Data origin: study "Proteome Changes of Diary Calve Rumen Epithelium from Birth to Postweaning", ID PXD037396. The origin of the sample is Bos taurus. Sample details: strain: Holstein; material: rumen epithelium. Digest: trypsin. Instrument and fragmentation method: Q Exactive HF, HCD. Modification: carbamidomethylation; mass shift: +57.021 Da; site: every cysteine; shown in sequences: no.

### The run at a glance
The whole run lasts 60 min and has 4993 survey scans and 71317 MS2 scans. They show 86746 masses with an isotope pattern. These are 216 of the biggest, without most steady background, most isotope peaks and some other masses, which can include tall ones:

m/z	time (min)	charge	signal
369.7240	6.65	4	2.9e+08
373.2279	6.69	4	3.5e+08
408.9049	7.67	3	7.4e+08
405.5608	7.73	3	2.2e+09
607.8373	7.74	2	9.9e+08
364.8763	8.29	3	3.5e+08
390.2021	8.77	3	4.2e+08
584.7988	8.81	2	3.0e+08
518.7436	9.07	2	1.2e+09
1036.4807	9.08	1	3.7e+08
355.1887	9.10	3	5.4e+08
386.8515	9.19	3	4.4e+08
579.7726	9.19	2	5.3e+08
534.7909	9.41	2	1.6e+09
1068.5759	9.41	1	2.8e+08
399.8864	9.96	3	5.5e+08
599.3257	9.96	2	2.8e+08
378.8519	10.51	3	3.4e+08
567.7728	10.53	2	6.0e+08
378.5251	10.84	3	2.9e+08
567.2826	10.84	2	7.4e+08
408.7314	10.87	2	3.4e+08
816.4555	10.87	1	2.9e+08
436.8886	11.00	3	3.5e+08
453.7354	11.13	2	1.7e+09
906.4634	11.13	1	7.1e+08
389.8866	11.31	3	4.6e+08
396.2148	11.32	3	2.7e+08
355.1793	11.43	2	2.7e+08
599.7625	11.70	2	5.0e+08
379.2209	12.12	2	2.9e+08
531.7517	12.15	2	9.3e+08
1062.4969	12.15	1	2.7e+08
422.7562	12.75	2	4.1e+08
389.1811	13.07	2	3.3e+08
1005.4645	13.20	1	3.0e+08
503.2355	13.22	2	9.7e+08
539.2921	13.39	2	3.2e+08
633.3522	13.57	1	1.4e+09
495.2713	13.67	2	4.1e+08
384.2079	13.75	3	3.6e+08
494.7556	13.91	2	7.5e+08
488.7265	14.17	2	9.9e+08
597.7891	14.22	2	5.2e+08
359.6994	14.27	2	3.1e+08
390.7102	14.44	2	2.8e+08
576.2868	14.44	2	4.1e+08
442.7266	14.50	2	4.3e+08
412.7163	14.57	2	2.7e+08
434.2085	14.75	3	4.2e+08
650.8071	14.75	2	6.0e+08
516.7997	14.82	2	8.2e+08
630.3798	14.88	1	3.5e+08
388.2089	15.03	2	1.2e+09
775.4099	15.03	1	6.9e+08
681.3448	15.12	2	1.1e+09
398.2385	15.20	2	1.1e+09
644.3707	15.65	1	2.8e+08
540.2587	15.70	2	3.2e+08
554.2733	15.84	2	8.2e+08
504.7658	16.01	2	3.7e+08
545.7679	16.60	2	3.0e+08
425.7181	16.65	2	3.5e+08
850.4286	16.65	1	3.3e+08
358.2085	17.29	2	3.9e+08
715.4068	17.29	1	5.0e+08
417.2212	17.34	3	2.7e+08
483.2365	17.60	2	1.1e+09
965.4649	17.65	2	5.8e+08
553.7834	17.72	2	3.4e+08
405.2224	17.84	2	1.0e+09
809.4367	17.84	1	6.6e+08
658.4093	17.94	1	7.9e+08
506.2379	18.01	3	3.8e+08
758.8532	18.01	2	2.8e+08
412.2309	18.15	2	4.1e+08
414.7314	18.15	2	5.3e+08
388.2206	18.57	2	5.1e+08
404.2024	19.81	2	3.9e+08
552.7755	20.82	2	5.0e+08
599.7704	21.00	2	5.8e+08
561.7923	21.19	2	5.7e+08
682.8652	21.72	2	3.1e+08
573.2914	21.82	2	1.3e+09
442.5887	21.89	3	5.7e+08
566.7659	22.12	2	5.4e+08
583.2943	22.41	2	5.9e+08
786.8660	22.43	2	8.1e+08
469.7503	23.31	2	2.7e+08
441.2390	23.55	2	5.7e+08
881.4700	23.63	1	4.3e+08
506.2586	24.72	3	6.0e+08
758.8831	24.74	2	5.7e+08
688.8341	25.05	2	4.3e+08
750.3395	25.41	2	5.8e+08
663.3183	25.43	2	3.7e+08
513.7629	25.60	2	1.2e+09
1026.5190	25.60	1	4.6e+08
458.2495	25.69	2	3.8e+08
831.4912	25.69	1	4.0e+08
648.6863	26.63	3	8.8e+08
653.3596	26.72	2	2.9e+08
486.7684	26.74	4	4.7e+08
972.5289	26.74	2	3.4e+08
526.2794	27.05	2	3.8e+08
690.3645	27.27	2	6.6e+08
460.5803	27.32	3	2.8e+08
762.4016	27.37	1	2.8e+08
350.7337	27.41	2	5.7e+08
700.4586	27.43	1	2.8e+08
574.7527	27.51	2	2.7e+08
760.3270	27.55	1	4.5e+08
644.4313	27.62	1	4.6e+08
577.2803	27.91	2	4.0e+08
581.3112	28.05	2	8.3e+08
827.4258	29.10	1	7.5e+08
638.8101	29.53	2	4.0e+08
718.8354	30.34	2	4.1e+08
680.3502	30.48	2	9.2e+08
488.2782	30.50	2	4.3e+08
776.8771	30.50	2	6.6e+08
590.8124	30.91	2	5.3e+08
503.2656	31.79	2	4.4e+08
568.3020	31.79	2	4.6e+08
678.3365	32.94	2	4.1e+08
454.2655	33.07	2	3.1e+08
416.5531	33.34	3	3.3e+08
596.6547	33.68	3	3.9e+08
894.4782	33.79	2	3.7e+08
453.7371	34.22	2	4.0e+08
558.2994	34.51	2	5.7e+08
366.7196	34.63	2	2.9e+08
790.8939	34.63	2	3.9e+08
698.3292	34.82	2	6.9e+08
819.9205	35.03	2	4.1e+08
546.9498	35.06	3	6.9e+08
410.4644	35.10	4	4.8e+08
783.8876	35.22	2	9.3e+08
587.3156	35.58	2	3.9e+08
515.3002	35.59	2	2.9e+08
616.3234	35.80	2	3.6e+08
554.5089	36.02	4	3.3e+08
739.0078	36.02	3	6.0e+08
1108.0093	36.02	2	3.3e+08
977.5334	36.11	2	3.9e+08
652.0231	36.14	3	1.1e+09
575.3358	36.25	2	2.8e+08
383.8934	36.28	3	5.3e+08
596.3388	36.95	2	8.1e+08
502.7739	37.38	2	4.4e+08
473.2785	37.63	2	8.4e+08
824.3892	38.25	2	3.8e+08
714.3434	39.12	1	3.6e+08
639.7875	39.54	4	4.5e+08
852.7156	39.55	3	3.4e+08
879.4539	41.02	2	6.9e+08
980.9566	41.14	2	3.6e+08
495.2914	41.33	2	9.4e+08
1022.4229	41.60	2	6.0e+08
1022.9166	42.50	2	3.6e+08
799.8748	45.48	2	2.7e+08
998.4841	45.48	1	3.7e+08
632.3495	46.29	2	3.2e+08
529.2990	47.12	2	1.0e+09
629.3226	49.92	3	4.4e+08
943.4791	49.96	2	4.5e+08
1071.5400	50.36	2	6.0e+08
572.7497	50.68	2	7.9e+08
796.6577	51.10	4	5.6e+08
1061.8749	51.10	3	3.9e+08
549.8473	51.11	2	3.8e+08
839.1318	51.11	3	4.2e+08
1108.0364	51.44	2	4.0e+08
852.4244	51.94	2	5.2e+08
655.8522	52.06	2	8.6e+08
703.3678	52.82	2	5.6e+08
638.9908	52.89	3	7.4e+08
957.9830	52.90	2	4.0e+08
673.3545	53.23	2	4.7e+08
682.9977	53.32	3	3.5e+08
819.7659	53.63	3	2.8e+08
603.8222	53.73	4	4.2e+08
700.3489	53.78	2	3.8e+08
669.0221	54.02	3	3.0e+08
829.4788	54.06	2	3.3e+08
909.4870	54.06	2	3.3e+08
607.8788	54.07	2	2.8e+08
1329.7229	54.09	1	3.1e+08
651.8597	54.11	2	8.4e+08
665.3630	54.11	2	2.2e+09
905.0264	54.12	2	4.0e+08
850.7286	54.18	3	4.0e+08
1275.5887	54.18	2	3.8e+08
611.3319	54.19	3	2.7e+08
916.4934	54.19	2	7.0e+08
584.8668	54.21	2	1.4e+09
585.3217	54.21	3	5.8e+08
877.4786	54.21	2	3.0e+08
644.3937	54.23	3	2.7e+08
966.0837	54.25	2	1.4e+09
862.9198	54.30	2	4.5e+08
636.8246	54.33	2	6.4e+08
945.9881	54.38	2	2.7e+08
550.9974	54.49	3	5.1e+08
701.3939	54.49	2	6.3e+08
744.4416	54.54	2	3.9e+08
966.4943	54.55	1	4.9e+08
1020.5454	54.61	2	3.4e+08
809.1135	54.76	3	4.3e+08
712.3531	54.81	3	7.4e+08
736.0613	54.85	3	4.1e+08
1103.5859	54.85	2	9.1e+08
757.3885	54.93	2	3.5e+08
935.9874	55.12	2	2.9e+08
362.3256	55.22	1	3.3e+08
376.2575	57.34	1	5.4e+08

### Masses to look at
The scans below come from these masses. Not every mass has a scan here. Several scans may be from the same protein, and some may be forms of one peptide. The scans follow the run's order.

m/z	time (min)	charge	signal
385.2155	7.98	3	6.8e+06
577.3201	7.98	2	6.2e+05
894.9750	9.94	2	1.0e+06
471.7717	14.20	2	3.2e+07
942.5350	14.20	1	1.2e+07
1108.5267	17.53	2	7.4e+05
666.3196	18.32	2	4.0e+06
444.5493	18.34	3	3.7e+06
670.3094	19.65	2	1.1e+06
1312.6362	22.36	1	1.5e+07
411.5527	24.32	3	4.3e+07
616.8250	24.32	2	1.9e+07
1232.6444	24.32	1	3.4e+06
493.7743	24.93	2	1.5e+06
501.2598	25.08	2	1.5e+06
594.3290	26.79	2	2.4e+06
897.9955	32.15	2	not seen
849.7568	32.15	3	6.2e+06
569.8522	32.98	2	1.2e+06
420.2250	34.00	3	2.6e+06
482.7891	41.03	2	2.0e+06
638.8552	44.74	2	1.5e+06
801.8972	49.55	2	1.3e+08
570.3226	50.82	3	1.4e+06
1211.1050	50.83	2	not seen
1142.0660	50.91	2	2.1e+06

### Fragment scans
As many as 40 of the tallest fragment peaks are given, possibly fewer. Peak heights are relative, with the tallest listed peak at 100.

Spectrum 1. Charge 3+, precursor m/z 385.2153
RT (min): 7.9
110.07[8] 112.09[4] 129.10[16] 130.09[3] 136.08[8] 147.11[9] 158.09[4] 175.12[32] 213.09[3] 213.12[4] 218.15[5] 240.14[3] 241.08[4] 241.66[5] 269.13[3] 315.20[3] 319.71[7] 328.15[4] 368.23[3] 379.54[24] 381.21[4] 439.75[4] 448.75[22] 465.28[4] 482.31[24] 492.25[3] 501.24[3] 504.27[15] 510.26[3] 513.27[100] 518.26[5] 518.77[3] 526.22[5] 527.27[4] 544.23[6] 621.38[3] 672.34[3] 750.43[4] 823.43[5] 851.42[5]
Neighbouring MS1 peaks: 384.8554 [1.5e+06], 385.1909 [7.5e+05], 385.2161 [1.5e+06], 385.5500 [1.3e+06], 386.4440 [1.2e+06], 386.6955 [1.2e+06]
What each peak is:
175.12  y1 +R
482.31  y4 +PPL
241.66  y4^2+
319.71  y5^2+ +R
448.75  y7^2+ +EE
513.27  y8^2+ +E
158.09  y1-NH3
368.23  y3-NH3
465.28  y4-NH3
621.38  y5-NH3
750.43  y6-NH3
439.75  y7-H2O^2+
504.27  y8-H2O^2+
240.14  b2-H2O
328.15  b5-NH3^2+
379.54  prec-NH3^3+
544.23  internal EEER
112.09  imm. R-NH3
Candidates:
1) KEEERPPLR [confident, 99%]
From: Coatomer subunit beta (COPB1, A0JN39)

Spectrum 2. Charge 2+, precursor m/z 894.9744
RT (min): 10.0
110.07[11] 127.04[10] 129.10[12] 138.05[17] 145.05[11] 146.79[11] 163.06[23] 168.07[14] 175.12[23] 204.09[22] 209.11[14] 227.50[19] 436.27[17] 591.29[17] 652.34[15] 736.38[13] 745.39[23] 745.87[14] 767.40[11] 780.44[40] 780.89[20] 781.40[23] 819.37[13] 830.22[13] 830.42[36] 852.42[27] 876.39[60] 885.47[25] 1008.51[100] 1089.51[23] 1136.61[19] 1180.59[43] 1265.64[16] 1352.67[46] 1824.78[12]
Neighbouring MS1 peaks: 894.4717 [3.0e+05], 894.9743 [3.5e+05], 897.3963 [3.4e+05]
What each peak is:
175.12  y1 +R
767.40  y7
1008.51  y10 +PGS
1136.61  y11 +K
1265.64  y12 +E
1352.67  y13 +S
745.39  y14^2+ +H
780.89  y15^2+ +A
830.42  y16^2+ +V
436.27  b4
652.34  b6 +SE
780.44  b7 +K
736.38  y14-H2O^2+
885.47  prec-H2O^2+
209.11  internal AH
110.07  imm. H
Candidates:
1) KVAHSEKPGSTSAVSFR as its M+1 isotope [confident, 99%]
From: Vesicle-associated membrane protein-associated protein A (VAPA, Q0VCY1)

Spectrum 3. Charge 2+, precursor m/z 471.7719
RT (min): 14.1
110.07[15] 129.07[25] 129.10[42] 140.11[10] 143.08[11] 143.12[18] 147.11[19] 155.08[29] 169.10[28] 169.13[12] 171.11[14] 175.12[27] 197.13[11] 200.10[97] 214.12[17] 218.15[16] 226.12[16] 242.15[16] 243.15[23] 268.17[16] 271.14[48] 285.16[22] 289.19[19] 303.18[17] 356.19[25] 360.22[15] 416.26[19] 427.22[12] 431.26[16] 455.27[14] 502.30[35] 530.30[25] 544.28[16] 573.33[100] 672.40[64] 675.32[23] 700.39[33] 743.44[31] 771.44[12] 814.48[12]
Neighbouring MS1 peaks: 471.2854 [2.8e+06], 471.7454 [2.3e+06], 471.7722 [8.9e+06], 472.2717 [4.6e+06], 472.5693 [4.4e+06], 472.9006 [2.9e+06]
What each peak is:
147.11  y1 +K
218.15  y2 +A
289.19  y3 +A
360.22  y4 +A
431.26  y5 +A
502.30  y6 +A
573.33  y7 +A
672.40  y8 +V
743.44  y9 +A
814.48  y10 +A
129.07  b2 +GA
200.10  b3 +A
271.14  b4 +A
129.10  y1-H2O
243.15  a4
143.08  internal AA
143.12  internal AV-CO
171.11  internal AV
214.12  internal AAA
242.15  internal AAV
285.16  internal AAAA
Candidates:
1) GAAAVAAAAAAK [confident, 99%]
From: Large ribosomal subunit protein eL14 (RPL14, Q3T0U2)

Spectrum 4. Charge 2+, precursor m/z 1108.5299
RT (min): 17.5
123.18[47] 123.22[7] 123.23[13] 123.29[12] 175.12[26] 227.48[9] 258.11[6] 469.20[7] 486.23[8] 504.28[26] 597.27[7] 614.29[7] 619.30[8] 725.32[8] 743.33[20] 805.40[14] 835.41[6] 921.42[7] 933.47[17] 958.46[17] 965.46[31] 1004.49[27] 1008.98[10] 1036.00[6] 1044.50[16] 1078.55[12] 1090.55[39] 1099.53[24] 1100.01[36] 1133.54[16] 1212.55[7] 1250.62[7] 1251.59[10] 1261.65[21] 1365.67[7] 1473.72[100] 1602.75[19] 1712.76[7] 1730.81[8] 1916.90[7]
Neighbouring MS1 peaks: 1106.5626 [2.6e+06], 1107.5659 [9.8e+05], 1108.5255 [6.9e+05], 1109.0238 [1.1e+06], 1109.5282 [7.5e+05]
What each peak is:
175.12  y1 +R
504.28  y4 +EVT
619.30  y5 +D
805.40  y7 +SV
933.47  y9 +GA
1004.49  y10 +A
1133.54  y11 +E
1261.65  y12 +K
1473.72  y14 +PD
1602.75  y15 +E
1730.81  y16 +Q
958.46  y18^2+ +GQ
1008.98  y19^2+ +T
1044.50  y20^2+ +A
486.23  b6
614.29  b7 +Q
743.33  b8 +E
1212.55  b12
1712.76  b18
921.42  b19^2+ +E
1036.00  y20-NH3^2+
469.20  b6-NH3
597.27  b7-NH3
725.32  b8-H2O
1099.53  prec-H2O^2+
1100.01  prec-NH3^2+
258.11  internal QE
Candidates:
1) GAATGQQEPDKEAGASVDEVTR [confident, 99%]
From: Methionine aminopeptidase 2 (METAP2, Q3ZC89)

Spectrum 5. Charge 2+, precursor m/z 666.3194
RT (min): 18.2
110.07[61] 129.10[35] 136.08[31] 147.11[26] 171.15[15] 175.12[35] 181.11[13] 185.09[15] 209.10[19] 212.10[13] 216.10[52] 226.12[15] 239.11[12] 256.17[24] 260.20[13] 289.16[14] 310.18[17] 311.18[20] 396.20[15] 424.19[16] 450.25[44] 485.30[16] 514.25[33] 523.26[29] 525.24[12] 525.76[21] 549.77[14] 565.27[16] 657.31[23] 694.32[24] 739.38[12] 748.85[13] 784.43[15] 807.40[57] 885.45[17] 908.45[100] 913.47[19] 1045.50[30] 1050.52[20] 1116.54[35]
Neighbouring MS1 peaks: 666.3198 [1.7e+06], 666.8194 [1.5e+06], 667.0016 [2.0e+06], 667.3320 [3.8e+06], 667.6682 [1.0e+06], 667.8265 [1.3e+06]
What each peak is:
175.12  y1 +R
450.25  y3 +FQ
565.27  y4 +D
694.32  y5 +E
807.40  y6 +L
908.45  y7 +T
1045.50  y8 +H
523.26  y8^2+
1116.54  y9 +A
216.10  b2 +SQ
424.19  b4 +AH
525.24  b5 +T
514.25  y8-H2O^2+
549.77  y9-H2O^2+
396.20  a4
657.31  prec-H2O^2+
181.11  internal AH-CO
209.10  internal AH
239.11  internal HT
110.07  imm. H
Candidates:
1) SQAHTLEDFQR [confident, 99%]
From: 3-hydroxyacyl-CoA dehydrogenase type-2 (HSD17B10, O02691)
Apparently also in the isolation window: QTYEEGLKHEANNPQLK, 3+, precursor 666.99. Ions: y1 147.11, y2 260.20, y4 485.30, y7 784.43, y8 913.47, y9 1050.52

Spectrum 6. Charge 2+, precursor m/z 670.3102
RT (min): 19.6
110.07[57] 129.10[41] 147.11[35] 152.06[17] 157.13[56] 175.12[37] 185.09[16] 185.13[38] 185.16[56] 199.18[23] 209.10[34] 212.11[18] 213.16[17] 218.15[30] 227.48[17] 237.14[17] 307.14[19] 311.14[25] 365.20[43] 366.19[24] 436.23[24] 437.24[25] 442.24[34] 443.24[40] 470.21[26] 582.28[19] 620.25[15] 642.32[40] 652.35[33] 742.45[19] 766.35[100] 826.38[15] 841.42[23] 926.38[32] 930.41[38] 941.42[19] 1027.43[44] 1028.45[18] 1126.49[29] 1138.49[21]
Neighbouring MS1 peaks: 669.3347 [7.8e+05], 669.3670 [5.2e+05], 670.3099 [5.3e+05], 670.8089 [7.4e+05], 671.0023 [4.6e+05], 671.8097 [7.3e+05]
What each peak is:
147.11  y1 +K
582.28  y4 +CFQ
766.35  y6 +PS
926.38  y7 +C
1027.43  y8 +T
185.13  b2 +AL
129.10  y1-H2O
157.13  a2
620.25  internal PSCFQ
Candidates:
1) ALQTCPSCFQK [confident, 99%]
From: Tetratricopeptide repeat protein 1 (TTC1, Q3ZBR5)

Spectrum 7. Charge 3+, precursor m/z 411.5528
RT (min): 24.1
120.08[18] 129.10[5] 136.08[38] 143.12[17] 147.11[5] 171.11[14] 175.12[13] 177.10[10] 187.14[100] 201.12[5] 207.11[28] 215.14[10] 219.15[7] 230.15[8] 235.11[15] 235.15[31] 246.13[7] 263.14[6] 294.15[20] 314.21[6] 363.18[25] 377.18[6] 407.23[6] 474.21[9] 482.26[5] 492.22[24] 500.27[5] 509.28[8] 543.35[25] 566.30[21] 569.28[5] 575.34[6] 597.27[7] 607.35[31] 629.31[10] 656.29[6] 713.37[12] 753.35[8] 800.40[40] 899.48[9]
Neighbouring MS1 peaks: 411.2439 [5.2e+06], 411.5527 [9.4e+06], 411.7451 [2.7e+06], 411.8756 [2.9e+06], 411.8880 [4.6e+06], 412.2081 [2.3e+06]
What each peak is:
147.11  y1 +K
509.28  y5
566.30  y6 +G
713.37  y7 +F
800.40  y8 +S
899.48  y9 +V
171.11  b2 +VA
129.10  y1-H2O
143.12  a2
120.08  imm. F
136.08  imm. Y
Candidates:
1) VAYVSFGPHAGK [confident, 99%]
From: Large ribosomal subunit protein eL14 (RPL14, Q3T0U2)

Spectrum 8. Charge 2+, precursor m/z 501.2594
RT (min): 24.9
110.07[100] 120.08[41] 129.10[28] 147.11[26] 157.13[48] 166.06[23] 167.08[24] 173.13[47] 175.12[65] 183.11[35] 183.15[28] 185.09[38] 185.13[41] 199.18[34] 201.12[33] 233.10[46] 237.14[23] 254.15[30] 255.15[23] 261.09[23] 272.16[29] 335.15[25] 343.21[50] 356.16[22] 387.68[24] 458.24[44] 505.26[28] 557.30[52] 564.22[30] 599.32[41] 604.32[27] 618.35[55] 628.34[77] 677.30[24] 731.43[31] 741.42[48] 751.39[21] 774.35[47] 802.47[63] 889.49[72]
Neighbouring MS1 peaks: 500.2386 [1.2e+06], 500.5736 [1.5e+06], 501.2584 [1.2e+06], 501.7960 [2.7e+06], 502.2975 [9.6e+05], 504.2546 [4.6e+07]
What each peak is:
175.12  y1 +R
343.21  y3 +AP
458.24  y4 +D
557.30  y5 +V
628.34  y6 +A
741.42  y7 +L
261.09  b2 +EM
255.15  y2-NH3
356.16  b3-H2O
233.10  a2
Candidates:
1) EMLAVDAPR [confident, 99%]
From: Insulin-degrading enzyme (IDE, Q24K02)
Apparently also in the isolation window: LSALLQETK, 2+, precursor 501.79. Ions: y1 147.11, b2 201.12, y4 505.26, y5 618.35, y6 731.43, y7 802.47, y8 889.49

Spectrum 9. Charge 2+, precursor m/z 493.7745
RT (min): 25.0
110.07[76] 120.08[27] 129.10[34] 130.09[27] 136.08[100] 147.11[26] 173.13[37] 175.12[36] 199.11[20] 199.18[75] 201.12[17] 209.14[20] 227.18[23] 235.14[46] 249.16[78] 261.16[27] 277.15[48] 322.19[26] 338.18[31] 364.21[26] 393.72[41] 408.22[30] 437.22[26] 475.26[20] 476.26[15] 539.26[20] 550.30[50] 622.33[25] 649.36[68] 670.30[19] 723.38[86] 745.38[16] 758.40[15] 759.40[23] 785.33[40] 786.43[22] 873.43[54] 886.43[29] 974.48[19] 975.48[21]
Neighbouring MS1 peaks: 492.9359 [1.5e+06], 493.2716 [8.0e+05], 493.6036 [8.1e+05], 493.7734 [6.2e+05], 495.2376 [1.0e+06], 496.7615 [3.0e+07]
What each peak is:
175.12  y1 +R
322.19  y2 +F
550.30  y4 +VE
649.36  y5 +V
786.43  y6 +H
393.72  y6^2+
201.12  b2 +SL
338.18  b3 +H
173.13  a2
110.07  imm. H
120.08  imm. F
Candidates:
1) SLHVVEFR [confident, 99%]
From: Small ribosomal subunit protein uS5m (MRPS5, Q2KID9)
Apparently also in the isolation window: TTDMMFGGK, 2+, precursor 494.22. Ions: y1 147.11, y3 261.16, y4 408.22, y5 539.26, y6 670.30, y7 785.33

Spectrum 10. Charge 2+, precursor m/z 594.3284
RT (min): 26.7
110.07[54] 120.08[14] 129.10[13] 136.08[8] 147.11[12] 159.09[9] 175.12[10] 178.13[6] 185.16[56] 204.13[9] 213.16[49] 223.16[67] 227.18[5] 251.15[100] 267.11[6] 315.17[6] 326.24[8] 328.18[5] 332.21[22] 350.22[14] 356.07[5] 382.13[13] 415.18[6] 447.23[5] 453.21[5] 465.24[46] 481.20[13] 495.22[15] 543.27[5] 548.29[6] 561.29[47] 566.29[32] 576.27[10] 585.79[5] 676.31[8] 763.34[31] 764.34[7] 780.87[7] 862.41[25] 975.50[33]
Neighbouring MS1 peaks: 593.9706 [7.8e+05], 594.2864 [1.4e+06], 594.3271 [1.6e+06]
What each peak is:
147.11  y1 +K
561.29  y5
676.31  y6 +D
763.34  y7 +S
862.41  y8 +V
975.50  y9 +L
213.16  b2 +VL
326.24  b3 +L
129.10  y1-H2O
543.27  y5-H2O
185.16  a2
415.18  internal DPTT
Candidates:
1) VLLVSDPTTDK [confident, 99%]
From: Insulin-degrading enzyme (IDE, Q24K02)

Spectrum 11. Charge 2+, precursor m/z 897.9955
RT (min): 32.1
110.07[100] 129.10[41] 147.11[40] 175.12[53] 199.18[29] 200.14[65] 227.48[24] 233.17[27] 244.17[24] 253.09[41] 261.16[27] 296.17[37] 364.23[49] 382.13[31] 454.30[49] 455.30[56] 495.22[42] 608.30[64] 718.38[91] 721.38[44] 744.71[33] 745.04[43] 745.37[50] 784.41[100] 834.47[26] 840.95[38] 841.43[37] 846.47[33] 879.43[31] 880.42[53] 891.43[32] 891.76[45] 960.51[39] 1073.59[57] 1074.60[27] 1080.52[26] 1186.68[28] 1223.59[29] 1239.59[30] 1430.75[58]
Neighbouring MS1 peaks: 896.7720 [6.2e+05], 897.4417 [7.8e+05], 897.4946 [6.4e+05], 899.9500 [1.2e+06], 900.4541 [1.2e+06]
What each peak is:
147.11  y1 +K
718.38  y6
846.47  y7 +K
960.51  y8 +N
1073.59  y9 +L
1186.68  y10 +I
1430.75  y12 +DE
784.41  y13^2+ +H
840.95  y14^2+ +L
364.23  b3 +ILH
608.30  b5 +DE
721.38  b6 +I
834.47  b7 +L
129.10  y1-H2O
199.18  a2
253.09  internal HD
382.13  internal HDE
495.22  internal LHDE
110.07  imm. H
Candidates:
1) ILHDEILNKPMETLK as its M+1 isotope [confident, 99%]
From: UDP-N-acetylglucosamine transporter (SLC35A3, Q6YC49)

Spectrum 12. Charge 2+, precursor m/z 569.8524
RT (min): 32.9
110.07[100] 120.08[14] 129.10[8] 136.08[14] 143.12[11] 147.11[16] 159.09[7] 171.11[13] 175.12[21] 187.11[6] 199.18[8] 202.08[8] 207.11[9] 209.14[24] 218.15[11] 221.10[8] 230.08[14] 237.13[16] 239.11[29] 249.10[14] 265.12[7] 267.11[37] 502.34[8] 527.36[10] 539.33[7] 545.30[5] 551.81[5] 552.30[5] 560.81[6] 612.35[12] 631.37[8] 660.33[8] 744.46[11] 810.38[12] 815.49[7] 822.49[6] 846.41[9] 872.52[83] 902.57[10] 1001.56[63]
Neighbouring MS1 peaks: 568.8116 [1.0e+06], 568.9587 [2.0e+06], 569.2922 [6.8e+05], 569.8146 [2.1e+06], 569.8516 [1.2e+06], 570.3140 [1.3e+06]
What each peak is:
147.11  y1 +K
218.15  y2 +A
527.36  y5 +PLV
902.57  y8 +VLY
237.13  b2 +HV
612.35  b5 +VLY
822.49  b7 +PL
129.10  y1-H2O
209.14  a2
110.07  imm. H
136.08  imm. Y
Candidates:
1) HVVLYPLVAK [confident, 99%]
From: AH receptor-interacting protein (AIP, Q7YRC1)

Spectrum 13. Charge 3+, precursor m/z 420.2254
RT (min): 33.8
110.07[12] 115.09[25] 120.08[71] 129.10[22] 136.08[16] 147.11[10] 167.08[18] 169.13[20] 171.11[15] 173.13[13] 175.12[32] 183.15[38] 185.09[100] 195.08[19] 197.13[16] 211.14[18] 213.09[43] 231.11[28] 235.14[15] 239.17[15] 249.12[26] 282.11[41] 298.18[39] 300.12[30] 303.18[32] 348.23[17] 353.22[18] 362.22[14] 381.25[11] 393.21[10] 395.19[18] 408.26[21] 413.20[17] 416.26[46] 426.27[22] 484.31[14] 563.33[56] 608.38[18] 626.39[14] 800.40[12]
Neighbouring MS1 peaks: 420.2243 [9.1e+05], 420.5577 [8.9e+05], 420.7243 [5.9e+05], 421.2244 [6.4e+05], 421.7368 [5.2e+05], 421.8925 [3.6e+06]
What each peak is:
175.12  y1 +R
395.19  y7^2+
235.14  b4^2+
393.21  b6^2+ +RC
Candidates:
1) KSRPRCPGSGR as its M+1 isotope [unlikely, 20%]
2) [+26.0157]-VAYVSFGPHAGK [unlikely, 10%]

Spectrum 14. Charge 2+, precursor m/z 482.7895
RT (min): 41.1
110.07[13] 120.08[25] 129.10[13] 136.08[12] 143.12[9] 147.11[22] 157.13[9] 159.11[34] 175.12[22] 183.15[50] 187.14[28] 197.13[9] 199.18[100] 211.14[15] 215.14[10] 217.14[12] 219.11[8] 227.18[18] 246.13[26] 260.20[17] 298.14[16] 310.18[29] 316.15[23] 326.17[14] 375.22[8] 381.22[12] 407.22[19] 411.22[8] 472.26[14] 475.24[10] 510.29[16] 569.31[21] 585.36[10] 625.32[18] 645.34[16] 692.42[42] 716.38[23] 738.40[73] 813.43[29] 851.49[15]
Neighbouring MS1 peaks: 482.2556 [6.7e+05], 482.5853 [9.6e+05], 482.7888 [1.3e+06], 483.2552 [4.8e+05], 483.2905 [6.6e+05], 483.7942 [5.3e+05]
What each peak is:
147.11  y1 +K
310.18  y2 +Y
510.29  y4 +SL
625.32  y5 +N[+0.9840]
738.40  y6 +I
851.49  y7 +I
227.18  b2 +LI
129.10  y1-H2O
199.18  a2
298.14  internal IN[+0.9840]S-H2O
316.15  internal IN[+0.9840]S
136.08  imm. Y
Candidates:
1) LIIN[+0.9840]SLYK [likely, 70%]
2) ILIDSIYK [unlikely, 15%]
3) LLLDSYLK [unlikely, 10%]
From: Endoplasmin (HSP90B1, Q95M18), if the peptide is right

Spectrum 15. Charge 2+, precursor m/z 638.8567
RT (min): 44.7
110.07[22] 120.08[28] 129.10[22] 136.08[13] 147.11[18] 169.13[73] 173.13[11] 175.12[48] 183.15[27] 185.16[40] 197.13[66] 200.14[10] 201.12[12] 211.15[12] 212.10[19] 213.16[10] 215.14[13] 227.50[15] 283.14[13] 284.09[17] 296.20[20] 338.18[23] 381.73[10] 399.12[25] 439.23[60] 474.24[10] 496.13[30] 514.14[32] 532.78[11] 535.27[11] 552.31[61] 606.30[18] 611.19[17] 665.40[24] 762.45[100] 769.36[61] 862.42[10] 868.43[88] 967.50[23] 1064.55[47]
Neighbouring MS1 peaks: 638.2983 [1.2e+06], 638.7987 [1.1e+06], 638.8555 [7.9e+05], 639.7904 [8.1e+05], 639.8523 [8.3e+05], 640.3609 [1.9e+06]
What each peak is:
175.12  y1 +R
535.27  y4 +SWS
606.30  y5 +A
769.36  y6 +Y
868.43  y7 +V
967.50  y8 +V
1064.55  y9 +P
532.78  y9^2+
213.16  b2 +LV
185.16  a2
296.20  internal VPV
136.08  imm. Y
Candidates:
1) LVPVVYASWSR [confident, 99%]
From: Beta-1,3-galactosyl-O-glycosyl-glycoprotein beta-1,6-N-acetylglucosaminyltransferase 3 (GCNT3, Q7YQE1)

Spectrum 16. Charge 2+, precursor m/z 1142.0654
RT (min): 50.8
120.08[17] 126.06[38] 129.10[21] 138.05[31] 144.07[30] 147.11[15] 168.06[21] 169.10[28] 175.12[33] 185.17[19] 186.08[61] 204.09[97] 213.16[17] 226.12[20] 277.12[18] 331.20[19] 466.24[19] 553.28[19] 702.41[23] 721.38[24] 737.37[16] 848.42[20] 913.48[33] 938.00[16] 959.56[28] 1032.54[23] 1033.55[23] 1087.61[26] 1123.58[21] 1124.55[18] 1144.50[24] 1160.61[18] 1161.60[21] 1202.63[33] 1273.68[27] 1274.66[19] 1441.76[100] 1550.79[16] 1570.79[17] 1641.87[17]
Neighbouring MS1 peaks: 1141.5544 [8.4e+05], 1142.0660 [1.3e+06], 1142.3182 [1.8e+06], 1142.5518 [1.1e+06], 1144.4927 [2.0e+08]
What each peak is:
147.11  y1 +K
213.16  b2 +LV
129.10  y1-H2O
185.17  a2
Candidates:
1) LVAEEYYEVLDHCSSILNK as its M+1 isotope [unlikely, 30%]
2) QEKGTFWEPFAKVTQEETK [unlikely, 15%]
From: AH receptor-interacting protein (AIP, Q7YRC1), if the peptide is right

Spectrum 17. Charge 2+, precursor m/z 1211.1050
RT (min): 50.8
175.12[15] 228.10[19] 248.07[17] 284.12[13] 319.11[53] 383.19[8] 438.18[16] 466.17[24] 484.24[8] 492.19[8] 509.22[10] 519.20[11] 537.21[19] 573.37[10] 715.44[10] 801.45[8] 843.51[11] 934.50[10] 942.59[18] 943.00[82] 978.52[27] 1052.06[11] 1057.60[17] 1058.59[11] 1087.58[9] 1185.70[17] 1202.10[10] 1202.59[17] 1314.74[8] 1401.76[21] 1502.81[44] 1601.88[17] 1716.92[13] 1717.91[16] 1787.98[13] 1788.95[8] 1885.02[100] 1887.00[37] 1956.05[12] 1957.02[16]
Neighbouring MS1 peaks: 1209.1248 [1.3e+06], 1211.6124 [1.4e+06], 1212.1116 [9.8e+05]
What each peak is:
175.12  y1 +R
573.37  y5
715.44  y7 +AA
843.51  y8 +Q
942.59  y9 +V
1057.60  y10 +D
1185.70  y11 +K
1314.74  y12 +E
1401.76  y13 +S
1502.81  y14 +T
1601.88  y15 +V
801.45  y15^2+
1716.92  y16 +D
1787.98  y17 +A
1885.02  y18 +P
943.00  y18^2+
1956.05  y19 +A
978.52  y19^2+
1052.06  y20^2+ +F
1087.58  y21^2+ +A
248.07  b2 +SC
319.11  b3 +A
466.17  b4 +F
537.21  b5 +A
934.50  y18-NH3^2+
519.20  b5-H2O
438.18  a4
509.22  a5
1202.10  prec-H2O^2+
1202.59  prec-NH3^2+
284.12  internal PAD
383.19  internal PADV
484.24  internal PADVT
Candidates:
1) SCAFAPADVTSEKDVQAALTLAR [confident, 99%]
From: 3-hydroxyacyl-CoA dehydrogenase type-2 (HSD17B10, O02691)

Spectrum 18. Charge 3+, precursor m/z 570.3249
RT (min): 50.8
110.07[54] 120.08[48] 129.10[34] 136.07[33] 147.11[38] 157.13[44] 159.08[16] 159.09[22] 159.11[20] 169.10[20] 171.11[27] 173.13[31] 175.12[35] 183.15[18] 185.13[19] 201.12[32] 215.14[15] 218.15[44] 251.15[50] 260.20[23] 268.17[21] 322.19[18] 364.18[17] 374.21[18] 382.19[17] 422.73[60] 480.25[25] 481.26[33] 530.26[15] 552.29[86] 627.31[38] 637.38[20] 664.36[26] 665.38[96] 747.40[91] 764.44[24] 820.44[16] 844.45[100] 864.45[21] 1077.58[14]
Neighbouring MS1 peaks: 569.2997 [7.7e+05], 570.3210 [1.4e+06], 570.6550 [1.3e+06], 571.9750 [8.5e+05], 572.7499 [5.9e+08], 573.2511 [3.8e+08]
What each peak is:
147.11  y1 +K
218.15  y2 +A
480.25  y4 +FD
747.40  y7 +PAV
374.21  y7^2+
844.45  y8 +P
422.73  y8^2+
251.15  b2 +HL
382.19  b3 +M
481.26  b4 +V
552.29  b5 +A
665.38  b6 +L
764.44  b7 +V
129.10  y1-H2O
201.12  y2-NH3
364.18  b3-H2O
157.13  internal AL-CO
169.10  internal PA
171.11  internal VA
185.13  internal AL
268.17  internal PAV
530.26  internal PAVFD
110.07  imm. H
120.08  imm. F
Candidates:
1) HLMVALVTPPAVFDAK [probable, 90%]
From: Annexin A3 (ANXA3, Q3SWX7)

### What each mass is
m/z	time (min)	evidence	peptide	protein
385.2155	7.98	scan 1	KEEERPPLR	COPB1
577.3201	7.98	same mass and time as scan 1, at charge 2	KEEERPPLR	COPB1
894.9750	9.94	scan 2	KVAHSEKPGSTSAVSFR as its M+1 isotope	VAPA
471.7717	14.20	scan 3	GAAAVAAAAAAK	RPL14
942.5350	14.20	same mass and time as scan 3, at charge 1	GAAAVAAAAAAK	RPL14
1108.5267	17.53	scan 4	GAATGQQEPDKEAGASVDEVTR	METAP2
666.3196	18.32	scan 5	SQAHTLEDFQR	HSD17B10
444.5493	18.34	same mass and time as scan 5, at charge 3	SQAHTLEDFQR	HSD17B10
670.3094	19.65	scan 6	ALQTCPSCFQK	TTC1
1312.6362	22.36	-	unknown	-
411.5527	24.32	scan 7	VAYVSFGPHAGK	RPL14
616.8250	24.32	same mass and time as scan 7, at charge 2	VAYVSFGPHAGK	RPL14
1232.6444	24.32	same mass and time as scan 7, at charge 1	VAYVSFGPHAGK	RPL14
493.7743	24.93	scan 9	SLHVVEFR	MRPS5
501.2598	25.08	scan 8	EMLAVDAPR	IDE
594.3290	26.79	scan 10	VLLVSDPTTDK	IDE
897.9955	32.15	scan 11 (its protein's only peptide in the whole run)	ILHDEILNKPMETLK as its M+1 isotope	SLC35A3 (rests on one peptide)
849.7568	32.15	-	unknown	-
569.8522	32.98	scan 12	HVVLYPLVAK	AIP
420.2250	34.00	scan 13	KSRPRCPGSGR as its M+1 isotope (only a guess)	-
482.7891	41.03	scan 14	LIIN[+0.9840]SLYK (uncertain)	HSP90B1, if the peptide is right
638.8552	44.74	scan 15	LVPVVYASWSR	GCNT3
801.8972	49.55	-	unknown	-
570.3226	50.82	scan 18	HLMVALVTPPAVFDAK	ANXA3
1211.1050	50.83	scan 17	SCAFAPADVTSEKDVQAALTLAR	HSD17B10
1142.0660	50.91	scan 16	LVAEEYYEVLDHCSSILNK as its M+1 isotope (only a guess)	AIP, if the peptide is right

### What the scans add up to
- Scans 3 and 7: 2 peptides of Large ribosomal subunit protein eL14 (RPL14, Q3T0U2). These scans cover residues 12-23 and 148-159 of its 214 residues.
- Scans 5 and 17: 2 peptides of 3-hydroxyacyl-CoA dehydrogenase type-2 (HSD17B10, O02691). These scans cover residues 57-79 and 106-116 of its 261 residues.
- Scans 8 and 10: 2 peptides of Insulin-degrading enzyme (IDE, Q24K02). These scans cover residues 75-85 and 942-950 of its 1019 residues.